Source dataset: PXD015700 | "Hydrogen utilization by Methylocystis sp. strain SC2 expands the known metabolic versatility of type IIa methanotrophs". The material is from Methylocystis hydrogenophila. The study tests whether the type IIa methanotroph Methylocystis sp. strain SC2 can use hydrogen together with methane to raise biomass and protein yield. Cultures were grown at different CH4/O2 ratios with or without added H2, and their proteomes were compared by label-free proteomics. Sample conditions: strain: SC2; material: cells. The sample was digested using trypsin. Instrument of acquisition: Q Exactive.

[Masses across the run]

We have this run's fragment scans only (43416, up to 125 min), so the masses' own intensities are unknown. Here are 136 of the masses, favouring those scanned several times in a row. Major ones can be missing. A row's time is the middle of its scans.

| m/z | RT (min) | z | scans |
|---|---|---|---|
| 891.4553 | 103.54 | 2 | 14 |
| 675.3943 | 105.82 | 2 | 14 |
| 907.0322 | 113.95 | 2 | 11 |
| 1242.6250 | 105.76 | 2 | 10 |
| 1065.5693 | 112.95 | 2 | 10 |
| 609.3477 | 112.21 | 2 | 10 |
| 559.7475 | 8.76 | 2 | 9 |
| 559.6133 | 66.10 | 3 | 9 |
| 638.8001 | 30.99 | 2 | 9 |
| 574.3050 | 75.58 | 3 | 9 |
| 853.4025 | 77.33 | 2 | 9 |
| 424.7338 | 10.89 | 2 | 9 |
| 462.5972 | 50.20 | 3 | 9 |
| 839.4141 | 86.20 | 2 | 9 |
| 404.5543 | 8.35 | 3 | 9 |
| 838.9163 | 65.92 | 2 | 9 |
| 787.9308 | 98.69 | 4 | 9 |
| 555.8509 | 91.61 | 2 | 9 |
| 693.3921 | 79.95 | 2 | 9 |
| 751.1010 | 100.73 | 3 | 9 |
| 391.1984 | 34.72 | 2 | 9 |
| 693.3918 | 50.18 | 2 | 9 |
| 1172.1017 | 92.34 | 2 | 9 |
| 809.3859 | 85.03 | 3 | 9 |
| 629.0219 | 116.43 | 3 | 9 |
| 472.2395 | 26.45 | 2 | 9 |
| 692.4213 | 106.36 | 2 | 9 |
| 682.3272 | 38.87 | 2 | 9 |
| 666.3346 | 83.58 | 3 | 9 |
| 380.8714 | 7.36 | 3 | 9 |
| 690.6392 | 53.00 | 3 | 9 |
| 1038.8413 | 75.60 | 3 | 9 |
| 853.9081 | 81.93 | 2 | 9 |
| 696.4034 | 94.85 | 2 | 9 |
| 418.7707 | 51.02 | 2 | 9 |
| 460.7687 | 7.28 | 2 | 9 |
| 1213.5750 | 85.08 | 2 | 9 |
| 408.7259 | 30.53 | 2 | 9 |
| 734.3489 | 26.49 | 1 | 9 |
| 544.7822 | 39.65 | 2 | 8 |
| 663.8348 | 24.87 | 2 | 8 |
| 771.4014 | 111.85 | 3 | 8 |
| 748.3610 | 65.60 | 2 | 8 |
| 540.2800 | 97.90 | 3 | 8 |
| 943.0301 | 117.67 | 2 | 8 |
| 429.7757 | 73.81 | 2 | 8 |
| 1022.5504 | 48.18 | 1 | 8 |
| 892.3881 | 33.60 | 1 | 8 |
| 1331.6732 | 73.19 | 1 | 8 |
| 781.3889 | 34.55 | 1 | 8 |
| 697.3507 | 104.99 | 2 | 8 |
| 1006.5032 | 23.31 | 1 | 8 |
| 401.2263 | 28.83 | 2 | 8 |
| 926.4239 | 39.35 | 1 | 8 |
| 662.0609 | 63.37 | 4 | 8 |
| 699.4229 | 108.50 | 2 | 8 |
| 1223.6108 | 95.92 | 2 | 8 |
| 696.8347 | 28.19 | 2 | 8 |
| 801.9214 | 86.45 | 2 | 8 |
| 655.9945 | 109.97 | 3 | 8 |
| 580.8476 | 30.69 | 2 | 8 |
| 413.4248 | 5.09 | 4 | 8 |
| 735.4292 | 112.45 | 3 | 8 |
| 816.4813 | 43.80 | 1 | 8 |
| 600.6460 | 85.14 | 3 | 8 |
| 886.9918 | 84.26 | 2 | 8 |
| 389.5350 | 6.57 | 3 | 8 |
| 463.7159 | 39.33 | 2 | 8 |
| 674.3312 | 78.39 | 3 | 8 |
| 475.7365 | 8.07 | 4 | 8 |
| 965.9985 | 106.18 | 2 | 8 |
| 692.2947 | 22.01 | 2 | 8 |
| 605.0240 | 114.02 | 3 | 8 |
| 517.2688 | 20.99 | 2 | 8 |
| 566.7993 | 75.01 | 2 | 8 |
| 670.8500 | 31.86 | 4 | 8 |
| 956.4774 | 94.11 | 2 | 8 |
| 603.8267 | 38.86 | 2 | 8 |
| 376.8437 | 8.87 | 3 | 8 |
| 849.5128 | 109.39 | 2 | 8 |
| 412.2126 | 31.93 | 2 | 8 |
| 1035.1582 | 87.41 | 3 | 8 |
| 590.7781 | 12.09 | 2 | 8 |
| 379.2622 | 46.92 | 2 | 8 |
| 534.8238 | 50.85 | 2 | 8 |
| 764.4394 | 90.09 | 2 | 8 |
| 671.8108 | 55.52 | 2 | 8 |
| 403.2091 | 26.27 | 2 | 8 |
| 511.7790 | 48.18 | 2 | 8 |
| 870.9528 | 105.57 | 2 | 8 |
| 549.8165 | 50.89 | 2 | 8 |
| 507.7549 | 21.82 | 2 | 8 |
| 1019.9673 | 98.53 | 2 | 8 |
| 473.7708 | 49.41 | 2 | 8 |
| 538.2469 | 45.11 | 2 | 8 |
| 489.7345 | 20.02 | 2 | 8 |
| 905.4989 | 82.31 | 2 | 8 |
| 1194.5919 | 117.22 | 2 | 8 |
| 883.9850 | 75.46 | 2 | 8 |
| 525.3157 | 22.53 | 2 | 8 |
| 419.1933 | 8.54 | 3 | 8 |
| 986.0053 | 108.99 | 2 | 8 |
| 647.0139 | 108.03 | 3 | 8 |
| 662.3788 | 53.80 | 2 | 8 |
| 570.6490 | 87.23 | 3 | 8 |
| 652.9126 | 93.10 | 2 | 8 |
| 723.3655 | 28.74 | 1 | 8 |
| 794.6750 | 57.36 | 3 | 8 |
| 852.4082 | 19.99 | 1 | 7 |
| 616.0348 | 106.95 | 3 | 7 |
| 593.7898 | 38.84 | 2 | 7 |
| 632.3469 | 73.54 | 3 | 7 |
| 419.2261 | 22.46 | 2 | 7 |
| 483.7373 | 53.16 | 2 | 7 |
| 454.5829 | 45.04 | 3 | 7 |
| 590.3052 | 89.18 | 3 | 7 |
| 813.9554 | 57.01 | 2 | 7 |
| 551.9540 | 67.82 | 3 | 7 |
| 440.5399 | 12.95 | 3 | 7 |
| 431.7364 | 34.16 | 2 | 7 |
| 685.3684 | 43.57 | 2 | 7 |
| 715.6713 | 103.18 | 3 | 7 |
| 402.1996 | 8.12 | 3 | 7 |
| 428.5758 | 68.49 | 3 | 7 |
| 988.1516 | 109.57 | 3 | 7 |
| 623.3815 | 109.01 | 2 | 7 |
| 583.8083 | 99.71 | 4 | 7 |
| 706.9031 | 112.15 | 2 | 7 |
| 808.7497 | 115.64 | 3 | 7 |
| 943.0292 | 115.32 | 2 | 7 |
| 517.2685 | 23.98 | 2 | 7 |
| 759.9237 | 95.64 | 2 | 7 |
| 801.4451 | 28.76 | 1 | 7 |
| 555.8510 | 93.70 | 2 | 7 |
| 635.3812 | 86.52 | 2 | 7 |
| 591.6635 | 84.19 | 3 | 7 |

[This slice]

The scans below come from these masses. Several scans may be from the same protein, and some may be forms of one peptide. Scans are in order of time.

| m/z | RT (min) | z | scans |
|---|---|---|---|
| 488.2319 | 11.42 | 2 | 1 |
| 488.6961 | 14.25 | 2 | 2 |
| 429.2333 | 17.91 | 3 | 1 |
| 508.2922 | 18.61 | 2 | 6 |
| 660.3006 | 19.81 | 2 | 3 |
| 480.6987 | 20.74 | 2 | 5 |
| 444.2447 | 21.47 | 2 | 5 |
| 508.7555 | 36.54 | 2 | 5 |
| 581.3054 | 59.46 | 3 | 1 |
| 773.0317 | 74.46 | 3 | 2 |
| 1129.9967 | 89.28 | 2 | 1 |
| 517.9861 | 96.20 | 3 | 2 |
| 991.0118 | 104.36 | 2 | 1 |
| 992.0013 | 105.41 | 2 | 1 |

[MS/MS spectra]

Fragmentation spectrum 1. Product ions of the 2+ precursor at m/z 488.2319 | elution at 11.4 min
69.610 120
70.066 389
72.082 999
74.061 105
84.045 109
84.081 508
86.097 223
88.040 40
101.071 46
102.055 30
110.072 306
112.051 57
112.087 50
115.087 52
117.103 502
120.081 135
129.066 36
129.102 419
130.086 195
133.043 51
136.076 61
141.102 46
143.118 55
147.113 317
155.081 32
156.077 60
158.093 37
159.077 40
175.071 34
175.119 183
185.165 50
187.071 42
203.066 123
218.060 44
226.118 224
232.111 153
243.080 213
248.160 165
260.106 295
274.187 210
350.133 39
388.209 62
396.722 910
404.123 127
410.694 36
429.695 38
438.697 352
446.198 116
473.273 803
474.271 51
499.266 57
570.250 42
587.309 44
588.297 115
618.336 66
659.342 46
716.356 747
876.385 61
Fragment annotation: imm(P) = 70.07; imm(V) = 72.08; imm(T) = 74.06; imm(Q-NH3) = 84.05; imm(K-NH3) = 84.08; imm(D) = 88.04; imm(Q) = 101.07; GA internal = 129.07; y1-H2O = 129.10; y1-NH3 = 130.09; imm(C(cam)) = 133.04; y1 = 147.11; AD-CO internal = 159.08; AD internal = 187.07; C(+57.02)G internal = 218.06; PQ internal = 226.12; a2 = 232.11; y2 = 248.16; b2 = 260.11; C(+57.02)GAD internal = 404.12; y8-H2O++ = 429.70; y8++ = 438.70; y4 = 473.27; y5 = 588.30; y6 = 659.34; y7 = 716.36; y8 = 876.39
Matches:
#1 VC(+57.02)GADPQTK (confidence 99%)

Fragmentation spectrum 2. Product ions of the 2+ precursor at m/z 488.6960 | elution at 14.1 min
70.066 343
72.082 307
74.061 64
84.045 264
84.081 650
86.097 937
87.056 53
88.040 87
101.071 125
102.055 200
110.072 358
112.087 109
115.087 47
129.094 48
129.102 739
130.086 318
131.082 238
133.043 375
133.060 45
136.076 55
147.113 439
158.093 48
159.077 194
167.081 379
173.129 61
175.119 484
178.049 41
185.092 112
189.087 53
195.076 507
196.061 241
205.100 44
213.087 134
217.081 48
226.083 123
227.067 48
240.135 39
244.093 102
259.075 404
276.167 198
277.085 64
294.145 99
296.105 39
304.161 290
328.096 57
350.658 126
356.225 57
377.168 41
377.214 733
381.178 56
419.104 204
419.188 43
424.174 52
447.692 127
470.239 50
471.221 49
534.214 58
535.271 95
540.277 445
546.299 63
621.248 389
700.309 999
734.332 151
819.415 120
Fragment annotation: imm(T) = 74.06; imm(E-H2O) = 84.05; a1 = 102.06; imm(R-NH3) = 112.09; imm(C(cam)) = 133.04; imm(Y) = 136.08; y1-NH3 = 158.09; y1 = 175.12; b2-CH4SO = 213.09; b2-H2O = 259.08; y2 = 276.17; b2 = 277.09; y5++ = 350.66; y3 = 377.21; b3-H2O = 419.10; y6++ = 424.17; y4 = 540.28; y5 = 700.31
Matches:
#1 EM(+15.99)C(+57.02)YTTR (confidence 99%)

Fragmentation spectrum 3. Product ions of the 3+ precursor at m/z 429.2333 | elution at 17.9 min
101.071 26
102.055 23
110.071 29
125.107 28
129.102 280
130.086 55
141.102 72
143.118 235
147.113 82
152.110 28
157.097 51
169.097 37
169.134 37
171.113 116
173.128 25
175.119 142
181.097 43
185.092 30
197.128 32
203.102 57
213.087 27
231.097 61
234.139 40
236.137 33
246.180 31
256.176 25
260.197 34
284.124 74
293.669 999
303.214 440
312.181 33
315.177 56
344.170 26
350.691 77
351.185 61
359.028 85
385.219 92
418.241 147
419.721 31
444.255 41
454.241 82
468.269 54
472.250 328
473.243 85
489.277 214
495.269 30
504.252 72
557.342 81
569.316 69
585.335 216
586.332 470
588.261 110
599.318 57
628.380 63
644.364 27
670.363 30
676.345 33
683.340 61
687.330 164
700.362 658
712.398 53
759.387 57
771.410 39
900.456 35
Fragment annotation: y1-H2O = 129.10; y1-NH3 = 130.09; PA-CO internal = 141.10; y1 = 147.11; y2++ = 152.11; PA internal = 169.10; a2 = 169.13; PD-CO internal = 185.09; b2 = 197.13; PD internal = 213.09; y4-H2O++ = 236.14; PDA internal = 284.12; y5++ = 293.67; y2 = 303.21; y3 = 418.24; y4-NH3 = 472.25; y4 = 489.28; y5 = 586.33; b7 = 700.36
Matches:
#1 VPDAGFIPADRK (confidence 98%)
Looks chimeric with: GVTEETTTGVHR [z=3] - b2 = 157.10; y1 = 175.12; y4 = 468.27; y5 = 569.32; y6 = 670.36; y7 = 771.41; y8 = 900.46

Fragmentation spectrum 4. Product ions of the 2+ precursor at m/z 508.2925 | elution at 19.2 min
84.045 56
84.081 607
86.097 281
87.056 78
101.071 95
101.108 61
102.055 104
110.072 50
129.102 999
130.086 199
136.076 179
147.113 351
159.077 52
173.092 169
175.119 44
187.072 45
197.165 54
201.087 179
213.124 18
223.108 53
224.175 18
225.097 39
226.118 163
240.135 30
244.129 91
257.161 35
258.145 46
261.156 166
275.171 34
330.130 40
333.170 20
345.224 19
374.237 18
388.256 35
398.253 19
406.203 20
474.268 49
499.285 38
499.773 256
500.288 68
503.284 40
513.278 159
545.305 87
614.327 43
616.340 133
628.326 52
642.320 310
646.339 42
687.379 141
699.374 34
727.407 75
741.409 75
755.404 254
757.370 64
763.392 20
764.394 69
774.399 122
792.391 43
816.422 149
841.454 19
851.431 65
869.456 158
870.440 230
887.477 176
Fragment annotation: imm(E-H2O) = 84.05; imm(K-NH3) = 84.08; imm(L/I) = 86.10; imm(Q) = 101.07; a1 = 101.11; imm(E) = 102.06; y1-H2O = 129.10; y1-NH3 = 130.09; y1 = 147.11; b2-H2O = 224.18; y2-H2O = 257.16; y2-NH3 = 258.15; y2 = 275.17; y3 = 388.26; b4 = 499.29; parent-NH3++ = 499.77; b5 = 628.33; y5 = 646.34; b6 = 741.41; y6-NH3 = 757.37; y6 = 774.40; b7 = 869.46; y7-NH3 = 870.44; y7 = 887.48
Matches:
#1 KLQEELQK (confidence 99%)

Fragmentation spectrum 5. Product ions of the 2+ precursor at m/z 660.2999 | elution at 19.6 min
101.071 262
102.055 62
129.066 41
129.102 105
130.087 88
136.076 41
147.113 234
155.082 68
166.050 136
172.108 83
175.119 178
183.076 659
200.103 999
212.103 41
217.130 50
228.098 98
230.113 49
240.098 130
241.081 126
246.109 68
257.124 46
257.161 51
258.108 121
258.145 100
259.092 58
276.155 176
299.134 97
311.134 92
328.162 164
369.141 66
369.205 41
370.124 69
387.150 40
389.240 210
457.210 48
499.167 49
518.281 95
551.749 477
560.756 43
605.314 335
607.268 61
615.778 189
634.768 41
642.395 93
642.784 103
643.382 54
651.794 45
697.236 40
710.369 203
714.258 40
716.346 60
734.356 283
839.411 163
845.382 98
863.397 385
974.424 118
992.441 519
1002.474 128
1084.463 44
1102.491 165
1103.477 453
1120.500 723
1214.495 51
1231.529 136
Fragment annotation: imm(Q) = 101.07; imm(E) = 102.06; y1-H2O = 129.10; y1-NH3 = 130.09; y1 = 147.11; a2 = 172.11; b2-NH3 = 183.08; b2 = 200.10; QE-CO internal = 230.11; QE-H2O internal = 240.10; EE-H2O internal = 241.08; QQ internal = 257.12; QE internal = 258.11; y2-H2O = 258.15; EE internal = 259.09; y2 = 276.16; b3-NH3 = 311.13; b3 = 328.16; QEE-H2O internal = 369.14; QEE internal = 387.15; y3 = 389.24; y4 = 518.28; y9-H2O++ = 551.75; y9++ = 560.76; y5 = 605.31; y10-H2O++ = 615.78; parent-NH3++ = 651.79; y6-H2O = 716.35; y6 = 734.36; y7-H2O = 845.38; y7 = 863.40; y8-H2O = 974.42; y8 = 992.44; y9-H2O = 1102.49; y9-NH3 = 1103.48; y9 = 1120.50; y10-NH3 = 1231.53
Matches:
#1 AQQEEESELEK (confidence 99%)

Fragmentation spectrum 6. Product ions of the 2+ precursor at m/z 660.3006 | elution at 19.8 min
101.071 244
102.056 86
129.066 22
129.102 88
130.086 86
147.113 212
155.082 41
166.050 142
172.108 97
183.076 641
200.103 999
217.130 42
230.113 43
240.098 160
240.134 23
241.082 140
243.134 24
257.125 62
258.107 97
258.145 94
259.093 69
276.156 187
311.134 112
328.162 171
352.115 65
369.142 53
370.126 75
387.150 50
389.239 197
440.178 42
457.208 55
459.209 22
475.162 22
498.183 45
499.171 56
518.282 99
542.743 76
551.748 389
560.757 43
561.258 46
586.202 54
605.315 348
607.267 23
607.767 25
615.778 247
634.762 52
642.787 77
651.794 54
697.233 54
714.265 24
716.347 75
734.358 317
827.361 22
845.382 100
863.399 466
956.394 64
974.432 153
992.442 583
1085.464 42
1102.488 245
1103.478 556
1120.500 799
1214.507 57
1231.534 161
The same precursor as scan 5 and at about the same time. Recurring here: scan 5's y3, y4, y5, y6, y7, y8, y9 and y9++.
Fragment annotation: imm(Q) = 101.07; imm(E) = 102.06; y1-H2O = 129.10; y1-NH3 = 130.09; y1 = 147.11; a2 = 172.11; b2-NH3 = 183.08; b2 = 200.10; QE-CO internal = 230.11; QE-H2O internal = 240.10; EE-H2O internal = 241.08; EL internal = 243.13; QQ internal = 257.13; QE internal = 258.11; y2-H2O = 258.15; EE internal = 259.09; y2 = 276.16; b3-NH3 = 311.13; b3 = 328.16; QEE-H2O internal = 369.14; QEE internal = 387.15; y3 = 389.24; b4-NH3 = 440.18; b4 = 457.21; ESEL internal = 459.21; y4 = 518.28; y9-H2O++ = 551.75; y9++ = 560.76; y9++ M+1 = 561.26; y5 = 605.32; y10-H2O++ = 615.78; parent-NH3++ = 651.79; y6-H2O = 716.35; y6 = 734.36; y7-H2O = 845.38; y7 = 863.40; y8-H2O = 974.43; y8 = 992.44; y9-H2O = 1102.49; y9-NH3 = 1103.48; y9 = 1120.50; y10-NH3 = 1231.53
Matches:
#1 AQQEEESELEK (confidence 99%)

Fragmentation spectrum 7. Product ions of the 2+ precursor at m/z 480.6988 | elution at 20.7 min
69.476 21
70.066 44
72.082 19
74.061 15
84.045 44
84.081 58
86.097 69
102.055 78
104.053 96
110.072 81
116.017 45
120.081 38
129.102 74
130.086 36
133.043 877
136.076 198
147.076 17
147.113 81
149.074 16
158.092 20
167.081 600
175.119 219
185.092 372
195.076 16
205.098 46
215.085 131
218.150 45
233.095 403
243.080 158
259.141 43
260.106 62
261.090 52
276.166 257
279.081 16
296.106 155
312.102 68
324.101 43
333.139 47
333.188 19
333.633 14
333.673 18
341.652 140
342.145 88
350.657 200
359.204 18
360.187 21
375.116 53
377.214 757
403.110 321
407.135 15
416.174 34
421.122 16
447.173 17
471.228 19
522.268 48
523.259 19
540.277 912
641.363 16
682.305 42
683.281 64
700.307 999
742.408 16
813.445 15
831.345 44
Compared with scan 2, the neutral mass is about 15.99 Da lighter. Recurring here: that scan's y1, y2, y3, y4, y5 and y5++. Shifted by that mass, divided by the ion's charge: scan 2's b2 to 261.09, y6++ to 416.17.
Fragment annotation: imm(T) = 74.06; imm(E-H2O) = 84.05; a1 = 102.06; imm(M) = 104.05; imm(C(cam)) = 133.04; imm(Y) = 136.08; y1-NH3 = 158.09; y1 = 175.12; a2 = 233.10; b2-H2O = 243.08; y2-NH3 = 259.14; b2 = 261.09; y2 = 276.17; C(+57.02)Y-CO internal = 296.11; C(+57.02)Y internal = 324.10; y5-H2O++ = 341.65; y5-NH3++ = 342.15; y5++ = 350.66; y3-H2O = 359.20; y3-NH3 = 360.19; y3 = 377.21; b3-H2O = 403.11; y6++ = 416.17; b3 = 421.12; y4-H2O = 522.27; y4 = 540.28; y5-NH3 = 683.28; y5 = 700.31; y6 = 831.35
Matches:
#1 EMC(+57.02)YTTR (confidence 99%)

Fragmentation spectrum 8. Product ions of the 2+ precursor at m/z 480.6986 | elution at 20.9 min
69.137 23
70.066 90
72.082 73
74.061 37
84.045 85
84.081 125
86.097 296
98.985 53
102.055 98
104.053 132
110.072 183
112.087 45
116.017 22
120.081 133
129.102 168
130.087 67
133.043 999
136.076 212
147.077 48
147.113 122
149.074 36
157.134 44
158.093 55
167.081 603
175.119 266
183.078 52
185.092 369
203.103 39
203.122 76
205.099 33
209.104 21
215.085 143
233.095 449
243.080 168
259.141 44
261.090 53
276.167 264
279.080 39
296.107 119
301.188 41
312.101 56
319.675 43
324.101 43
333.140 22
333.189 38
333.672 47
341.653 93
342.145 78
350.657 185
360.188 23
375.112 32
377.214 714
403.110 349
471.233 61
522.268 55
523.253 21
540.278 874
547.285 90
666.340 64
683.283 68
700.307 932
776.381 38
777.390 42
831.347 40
The same precursor as scan 7 and at about the same time. The peaks in common include that scan's b2, y1, y2, y3, y4, y5, y5++ and y6.
Fragment annotation: imm(T) = 74.06; imm(E-H2O) = 84.05; a1 = 102.06; imm(M) = 104.05; imm(R-NH3) = 112.09; imm(C(cam)) = 133.04; imm(Y) = 136.08; y1-NH3 = 158.09; y1 = 175.12; TT-H2O internal = 185.09; TT internal = 203.10; a2 = 233.10; b2-H2O = 243.08; y2-NH3 = 259.14; b2 = 261.09; y2 = 276.17; C(+57.02)Y-CO internal = 296.11; C(+57.02)Y internal = 324.10; y5-H2O++ = 341.65; y5-NH3++ = 342.15; y5++ = 350.66; y3-NH3 = 360.19; y3 = 377.21; b3-H2O = 403.11; y4-H2O = 522.27; y4-NH3 = 523.25; y4 = 540.28; y5-NH3 = 683.28; y5 = 700.31; y6 = 831.35
Matches:
#1 EMC(+57.02)YTTR (confidence 99%)

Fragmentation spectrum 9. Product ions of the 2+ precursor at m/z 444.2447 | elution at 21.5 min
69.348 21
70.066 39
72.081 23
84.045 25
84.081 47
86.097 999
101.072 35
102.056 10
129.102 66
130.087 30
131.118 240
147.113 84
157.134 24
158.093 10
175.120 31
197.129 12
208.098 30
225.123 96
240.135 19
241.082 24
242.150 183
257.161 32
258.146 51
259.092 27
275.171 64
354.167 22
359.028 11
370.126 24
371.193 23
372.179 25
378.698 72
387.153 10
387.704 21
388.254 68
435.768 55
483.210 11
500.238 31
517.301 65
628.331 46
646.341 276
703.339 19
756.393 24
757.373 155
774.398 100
Compared with scan 4, this peptide measures about 128.10 Da lighter. The peaks in common include that scan's y1, y2, y3, y5 and y6. Shifted by that mass: that scan's b4 to 371.19 (b3 here), b5 to 500.24 (b4 here).
Fragment annotation: imm(E-H2O) = 84.05; imm(K-NH3) = 84.08; imm(L/I) = 86.10; imm(Q) = 101.07; imm(E) = 102.06; y1-H2O = 129.10; y1-NH3 = 130.09; y1 = 147.11; b2-NH3 = 225.12; EE-H2O internal = 241.08; b2 = 242.15; y2-H2O = 257.16; y2-NH3 = 258.15; EE internal = 259.09; y2 = 275.17; b3-NH3 = 354.17; b3 = 371.19; EEL internal = 372.18; y6-H2O++ = 378.70; QEE internal = 387.15; y6++ = 387.70; y3 = 388.25; b4-NH3 = 483.21; b4 = 500.24; y4 = 517.30; y5-H2O = 628.33; y5 = 646.34; y6-H2O = 756.39; y6-NH3 = 757.37; y6 = 774.40
Matches:
#1 LQEELQK (confidence 99%)

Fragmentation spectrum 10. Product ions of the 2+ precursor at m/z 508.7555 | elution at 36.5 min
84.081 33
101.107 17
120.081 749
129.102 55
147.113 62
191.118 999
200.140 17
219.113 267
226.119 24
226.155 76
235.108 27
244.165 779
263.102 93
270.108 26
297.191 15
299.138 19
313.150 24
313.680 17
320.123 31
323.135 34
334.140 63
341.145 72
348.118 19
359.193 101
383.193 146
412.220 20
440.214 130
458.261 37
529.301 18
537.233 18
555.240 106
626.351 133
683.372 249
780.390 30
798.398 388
Fragment annotation: imm(K-NH3) = 84.08; imm(K) = 101.11; imm(F) = 120.08; y1-H2O = 129.10; y1 = 147.11; a2 = 191.12; b2 = 219.11; GPA internal = 226.12; y2-H2O = 226.16; FD-CO internal = 235.11; y2 = 244.17; FD internal = 263.10; DGP internal = 270.11; y6++ = 313.68; FDG internal = 320.12; b3 = 334.14; DGPA internal = 341.15; y3 = 359.19; PAVD internal = 383.19; y4 = 458.26; y5 = 529.30; y6 = 626.35; y7 = 683.37; y8-H2O = 780.39; y8 = 798.40
Matches:
#1 AFDGPAVDPK (confidence 99%)

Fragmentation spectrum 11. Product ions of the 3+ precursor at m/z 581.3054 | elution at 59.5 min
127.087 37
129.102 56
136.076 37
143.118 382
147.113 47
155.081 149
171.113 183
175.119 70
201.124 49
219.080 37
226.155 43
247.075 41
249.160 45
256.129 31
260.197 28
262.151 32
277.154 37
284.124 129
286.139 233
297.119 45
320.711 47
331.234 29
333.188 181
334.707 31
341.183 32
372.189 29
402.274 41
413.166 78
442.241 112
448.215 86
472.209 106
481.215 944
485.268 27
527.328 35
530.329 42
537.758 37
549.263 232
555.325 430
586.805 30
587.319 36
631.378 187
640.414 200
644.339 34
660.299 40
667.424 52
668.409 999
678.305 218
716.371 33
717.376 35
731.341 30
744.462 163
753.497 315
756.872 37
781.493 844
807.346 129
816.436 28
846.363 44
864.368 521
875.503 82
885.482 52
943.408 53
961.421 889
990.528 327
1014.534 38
Fragment annotation: PG-CO internal = 127.09; PG internal = 155.08; y1 = 175.12; y2 = 262.15; PGE internal = 284.12; y3 = 333.19; b6++ = 334.71; PGEE internal = 413.17; b4 = 442.24; y4 = 448.22; y9-H2O++ = 472.21; y9++ = 481.22; a5 = 527.33; y10++ = 537.76; y5 = 549.26; b5 = 555.33; a6 = 640.41; y6-H2O = 660.30; b6 = 668.41; y6 = 678.31; a7 = 753.50; b7 = 781.49; y7 = 807.35; y8-H2O = 846.36; y8 = 864.37; y9-H2O = 943.41; y9 = 961.42
Matches:
#1 GRVEIILPGEETDASR (confidence 99%)
Looks chimeric with: AVDMLTQAAIK [z=2] - y1 = 147.11; b2 = 171.11; y2 = 260.20; b3 = 286.14; y3 = 331.23; y4 = 402.27; y5 = 530.33; y6 = 631.38; y7 = 744.46; y8 = 875.50; y9 = 990.53; b10 = 1014.53

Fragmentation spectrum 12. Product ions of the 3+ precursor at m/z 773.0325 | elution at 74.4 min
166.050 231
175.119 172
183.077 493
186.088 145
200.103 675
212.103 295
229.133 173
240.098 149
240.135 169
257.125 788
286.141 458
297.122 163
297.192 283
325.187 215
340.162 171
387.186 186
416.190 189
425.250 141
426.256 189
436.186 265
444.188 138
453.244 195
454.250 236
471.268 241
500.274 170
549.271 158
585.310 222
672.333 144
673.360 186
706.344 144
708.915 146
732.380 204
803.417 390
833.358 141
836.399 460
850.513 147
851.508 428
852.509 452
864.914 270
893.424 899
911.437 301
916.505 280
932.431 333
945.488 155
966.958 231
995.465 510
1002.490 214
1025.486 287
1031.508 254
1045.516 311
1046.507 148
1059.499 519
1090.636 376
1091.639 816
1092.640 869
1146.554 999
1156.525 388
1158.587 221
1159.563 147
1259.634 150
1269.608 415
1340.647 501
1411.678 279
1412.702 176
Fragment annotation: b2-NH3 = 183.08; GAG internal = 186.09; b2 = 200.10; GGP internal = 212.10; a3 = 229.13; b3-NH3 = 240.10; b3 = 257.13; y3 = 436.19; y4 = 549.27; y12++ = 706.34; y14++ = 836.40; y15++ = 864.91; y16++ = 893.42; y7 = 911.44; y17++ = 966.96; y18++ = 995.47; y8 = 1025.49; y20++ = 1059.50; y9 = 1156.53; y10 = 1269.61; y11 = 1340.65; y12 = 1411.68
Matches:
#1 AQGAGFGGPYAALMNHPQLC(+57.02)EK (confidence 99%)

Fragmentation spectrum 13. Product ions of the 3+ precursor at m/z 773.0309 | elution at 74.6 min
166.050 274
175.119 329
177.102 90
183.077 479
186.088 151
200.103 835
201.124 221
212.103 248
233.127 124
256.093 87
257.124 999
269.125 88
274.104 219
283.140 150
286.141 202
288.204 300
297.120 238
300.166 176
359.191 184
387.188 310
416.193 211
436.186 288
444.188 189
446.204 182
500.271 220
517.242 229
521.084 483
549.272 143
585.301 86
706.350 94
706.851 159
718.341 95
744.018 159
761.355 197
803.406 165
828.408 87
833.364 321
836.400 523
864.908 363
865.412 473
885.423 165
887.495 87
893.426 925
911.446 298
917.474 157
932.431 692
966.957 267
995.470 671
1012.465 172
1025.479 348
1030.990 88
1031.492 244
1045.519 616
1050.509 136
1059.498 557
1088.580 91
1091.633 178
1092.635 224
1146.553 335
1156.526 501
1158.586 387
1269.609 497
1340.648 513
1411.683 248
Same precursor as scan 12 and at about the same time. Recurring here: that scan's y12, y12++, y14++, y15++, y16++, y17++, y18++ and y20++.
Fragment annotation: b2-NH3 = 183.08; QG internal = 186.09; b2 = 200.10; GGP internal = 212.10; b3 = 257.12; y3 = 436.19; y4 = 549.27; y12++ = 706.35; y12++ M+1 = 706.85; y14++ = 836.40; y15++ = 864.91; y15++ M+1 = 865.41; y16++ = 893.43; y7 = 911.45; y17++ = 966.96; y18++ = 995.47; b20-H2O++ = 1012.47; y8 = 1025.48; y19++ = 1030.99; y20++ = 1059.50; y9 = 1156.53; y10 = 1269.61; y11 = 1340.65; y12 = 1411.68
Matches:
#1 AQGAGFGGPYAALMNHPQLC(+57.02)EK (confidence 99%)

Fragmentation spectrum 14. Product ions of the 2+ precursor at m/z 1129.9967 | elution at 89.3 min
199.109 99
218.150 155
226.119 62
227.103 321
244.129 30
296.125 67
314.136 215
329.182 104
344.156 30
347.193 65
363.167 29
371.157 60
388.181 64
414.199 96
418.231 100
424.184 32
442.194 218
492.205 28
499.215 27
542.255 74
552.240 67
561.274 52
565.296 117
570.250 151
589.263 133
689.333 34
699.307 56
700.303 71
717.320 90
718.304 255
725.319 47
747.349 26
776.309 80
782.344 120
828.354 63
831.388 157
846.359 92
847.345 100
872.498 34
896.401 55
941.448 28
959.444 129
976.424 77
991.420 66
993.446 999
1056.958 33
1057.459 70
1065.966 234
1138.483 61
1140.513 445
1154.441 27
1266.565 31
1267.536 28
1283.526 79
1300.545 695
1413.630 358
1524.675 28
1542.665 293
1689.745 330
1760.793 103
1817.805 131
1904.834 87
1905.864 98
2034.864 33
Fragment annotation: PE-CO internal = 199.11; y2 = 218.15; b3 = 226.12; PE internal = 227.10; PES-H2O internal = 296.13; PES internal = 314.14; y3-H2O = 329.18; y3 = 347.19; SGAF internal = 363.17; PESG internal = 371.16; a5 = 414.20; y4 = 418.23; b5-H2O = 424.18; b5 = 442.19; b6 = 499.22; a7 = 542.26; b7-H2O = 552.24; y5 = 565.30; b7 = 570.25; PESGAF internal = 589.26; b8-H2O = 699.31; b8 = 717.32; y6 = 725.32; y7 = 782.34; b9-H2O = 828.35; b9 = 846.36; y8 = 896.40; b10-H2O = 941.45; b10 = 959.44; y9-NH3 = 976.42; y9 = 993.45; y19-H2O++ = 1056.96; y19-NH3++ = 1057.46; y19++ = 1065.97; y10 = 1140.51; y11-NH3 = 1283.53; y11 = 1300.55; y12 = 1413.63; y13-H2O = 1524.68; y13 = 1542.67; y14 = 1689.75; y15 = 1760.79; y16 = 1817.81; y17 = 1904.83
Matches:
#1 GAPESGAFEIC(+57.02)FPNGC(+57.02)FAEAK (confidence 99%)

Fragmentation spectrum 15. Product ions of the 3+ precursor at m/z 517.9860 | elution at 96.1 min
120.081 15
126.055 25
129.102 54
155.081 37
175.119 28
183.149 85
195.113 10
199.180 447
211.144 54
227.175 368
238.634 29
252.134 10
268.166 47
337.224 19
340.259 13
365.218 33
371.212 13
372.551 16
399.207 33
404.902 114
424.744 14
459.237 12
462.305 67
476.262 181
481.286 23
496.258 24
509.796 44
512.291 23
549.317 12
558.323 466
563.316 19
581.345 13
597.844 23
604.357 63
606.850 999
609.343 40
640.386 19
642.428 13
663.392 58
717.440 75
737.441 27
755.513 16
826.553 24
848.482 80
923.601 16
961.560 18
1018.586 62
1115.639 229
Fragment annotation: imm(F) = 120.08; PG internal = 155.08; y1 = 175.12; PP internal = 195.11; a2 = 199.18; b2 = 227.18; y4++ = 238.63; PPG internal = 252.13; PGL internal = 268.17; b3 = 340.26; LPPG internal = 365.22; PGLM internal = 399.21; y11+++ = 404.90; y7++ = 424.74; y4-NH3 = 459.24; y4 = 476.26; y8++ = 481.29; PPGLM internal = 496.26; y9++ = 509.80; PGLML internal = 512.29; y10++ = 558.32; y5 = 604.36; y11++ = 606.85; PPGLML internal = 609.34; PGLMLK internal = 640.39; y12++ = 663.39; y6 = 717.44; y7 = 848.48; y8 = 961.56; y9 = 1018.59; y10 = 1115.64
Matches:
#1 LLLPPGLMLKPGFR (confidence 99%)
Looks chimeric with: IPALQLILR [z=2] - b2 = 211.14; y5 = 642.43; y6 = 755.51; y7 = 826.55; y8 = 923.60

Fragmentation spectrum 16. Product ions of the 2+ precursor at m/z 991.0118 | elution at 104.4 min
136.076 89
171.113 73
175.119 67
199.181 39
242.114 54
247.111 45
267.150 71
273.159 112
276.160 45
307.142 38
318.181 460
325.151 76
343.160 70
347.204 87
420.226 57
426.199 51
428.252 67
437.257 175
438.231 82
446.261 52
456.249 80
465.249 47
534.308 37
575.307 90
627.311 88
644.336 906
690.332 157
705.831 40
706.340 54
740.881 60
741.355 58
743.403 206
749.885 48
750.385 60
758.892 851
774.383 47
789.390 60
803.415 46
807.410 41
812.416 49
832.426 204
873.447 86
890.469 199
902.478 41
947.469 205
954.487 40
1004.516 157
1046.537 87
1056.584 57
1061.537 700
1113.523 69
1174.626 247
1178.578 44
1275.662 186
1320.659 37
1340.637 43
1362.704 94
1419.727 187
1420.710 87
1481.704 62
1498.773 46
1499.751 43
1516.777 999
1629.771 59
Fragment annotation: b2 = 171.11; y1 = 175.12; PGS internal = 242.11; b3 = 318.18; PGST internal = 343.16; y3 = 347.20; a4 = 437.26; PGSTI internal = 456.25; b4 = 465.25; y6-NH3 = 627.31; y6 = 644.34; y7 = 743.40; y15-H2O++ = 749.89; y15-NH3++ = 750.39; y15++ = 758.89; b8-H2O = 789.39; b8 = 807.41; y16++ = 832.43; y8-NH3 = 873.45; y8 = 890.47; b9-H2O = 902.48; y9 = 1004.52; y10 = 1061.54; y11 = 1174.63; y12 = 1275.66; b13-NH3 = 1320.66; y13 = 1362.70; y14 = 1419.73; y15-H2O = 1498.77; y15-NH3 = 1499.75; y15 = 1516.78
Matches:
#1 LGFFPGSTIGNFVPAEATR (confidence 99%)

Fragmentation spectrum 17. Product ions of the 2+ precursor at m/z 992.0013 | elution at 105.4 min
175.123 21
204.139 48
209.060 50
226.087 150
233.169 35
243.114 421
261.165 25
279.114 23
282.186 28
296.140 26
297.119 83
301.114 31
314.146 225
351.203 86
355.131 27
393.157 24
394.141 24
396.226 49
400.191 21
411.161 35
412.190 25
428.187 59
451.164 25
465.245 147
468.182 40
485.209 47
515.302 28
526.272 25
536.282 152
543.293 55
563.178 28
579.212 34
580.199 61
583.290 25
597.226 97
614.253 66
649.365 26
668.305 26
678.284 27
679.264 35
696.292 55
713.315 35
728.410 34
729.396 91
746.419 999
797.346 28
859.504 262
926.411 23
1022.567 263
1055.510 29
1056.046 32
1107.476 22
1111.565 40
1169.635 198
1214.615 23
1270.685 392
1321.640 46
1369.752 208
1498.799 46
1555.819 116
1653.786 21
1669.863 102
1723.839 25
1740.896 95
Fragment annotation: b3-NH3 = 297.12; NGE internal = 301.11; b3 = 314.15; y3 = 351.20; PLAN internal = 396.23; a4 = 400.19; b4-NH3 = 411.16; TFY internal = 412.19; b4 = 428.19; y4 = 465.25; b5-NH3 = 468.18; b5 = 485.21; y5 = 536.28; PLANF internal = 543.29; b6-NH3 = 597.23; b6 = 614.25; y6 = 649.37; b7-NH3 = 696.29; b7 = 713.32; y7-NH3 = 729.40; y7 = 746.42; b8-NH3 = 797.35; y8 = 859.50; y9 = 1022.57; b10-NH3 = 1107.48; y10 = 1169.64; y11 = 1270.69; y12 = 1369.75; y13 = 1498.80; y14 = 1555.82; y15 = 1669.86; y16 = 1740.90
Matches:
#1 NQANGEVTFYLPLANFGK (confidence 99%)

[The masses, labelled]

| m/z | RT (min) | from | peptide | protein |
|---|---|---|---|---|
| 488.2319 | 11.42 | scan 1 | VC(+57.02)GADPQTK | Invasion associated locus B family protein (A0A3G8M9Y1) |
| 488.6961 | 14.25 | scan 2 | EM(+15.99)C(+57.02)YTTR | Invasion associated locus B family protein (A0A3G8M9Y1) |
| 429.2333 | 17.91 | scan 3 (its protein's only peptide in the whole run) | VPDAGFIPADRK | phosphoserine transaminase (A0A9W6GQU4) (rests on one peptide) |
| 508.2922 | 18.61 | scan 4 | KLQEELQK | Invasion associated locus B family protein (A0A3G8M9Y1) |
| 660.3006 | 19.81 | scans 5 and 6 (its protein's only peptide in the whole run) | AQQEEESELEK | TIGR02300 family protein (A0A3G8M7N2) (rests on one peptide) |
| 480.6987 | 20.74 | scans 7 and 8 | EMC(+57.02)YTTR | Invasion associated locus B family protein (A0A3G8M9Y1) |
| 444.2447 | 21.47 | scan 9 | LQEELQK | Invasion associated locus B family protein (A0A3G8M9Y1) |
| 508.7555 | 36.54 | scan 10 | AFDGPAVDPK | Invasion associated locus B family protein (A0A3G8M9Y1) |
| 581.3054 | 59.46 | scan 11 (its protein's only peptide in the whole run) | GRVEIILPGEETDASR | DUF4175 domain-containing protein (A0A3G8MAM7) (rests on one peptide) |
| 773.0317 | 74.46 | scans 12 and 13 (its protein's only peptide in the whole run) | AQGAGFGGPYAALMNHPQLC(+57.02)EK | Carboxymuconolactone decarboxylase (A0ABX6EGA1) (rests on one peptide) |
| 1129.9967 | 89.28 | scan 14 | GAPESGAFEIC(+57.02)FPNGC(+57.02)FAEAK | Invasion associated locus B family protein (A0A3G8M9Y1) |
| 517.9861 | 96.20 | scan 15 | LLLPPGLMLKPGFR | Invasion associated locus B family protein (A0A3G8M9Y1) |
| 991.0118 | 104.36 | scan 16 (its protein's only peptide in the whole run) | LGFFPGSTIGNFVPAEATR | egtD (rests on one peptide) |
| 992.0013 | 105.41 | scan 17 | NQANGEVTFYLPLANFGK | Invasion associated locus B family protein (A0A3G8M9Y1) |

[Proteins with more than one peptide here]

- Scans 1, 2, 4, 7, 8, 9, 10, 14, 15 and 17: 8 peptides of Invasion associated locus B family protein (EHO51_13670, A0A3G8M9Y1, Methylocystis rosea). These scans cover residues 59-67, 69-75, 108-121, 127-147, 168-195 and 203-210 of its 236 residues.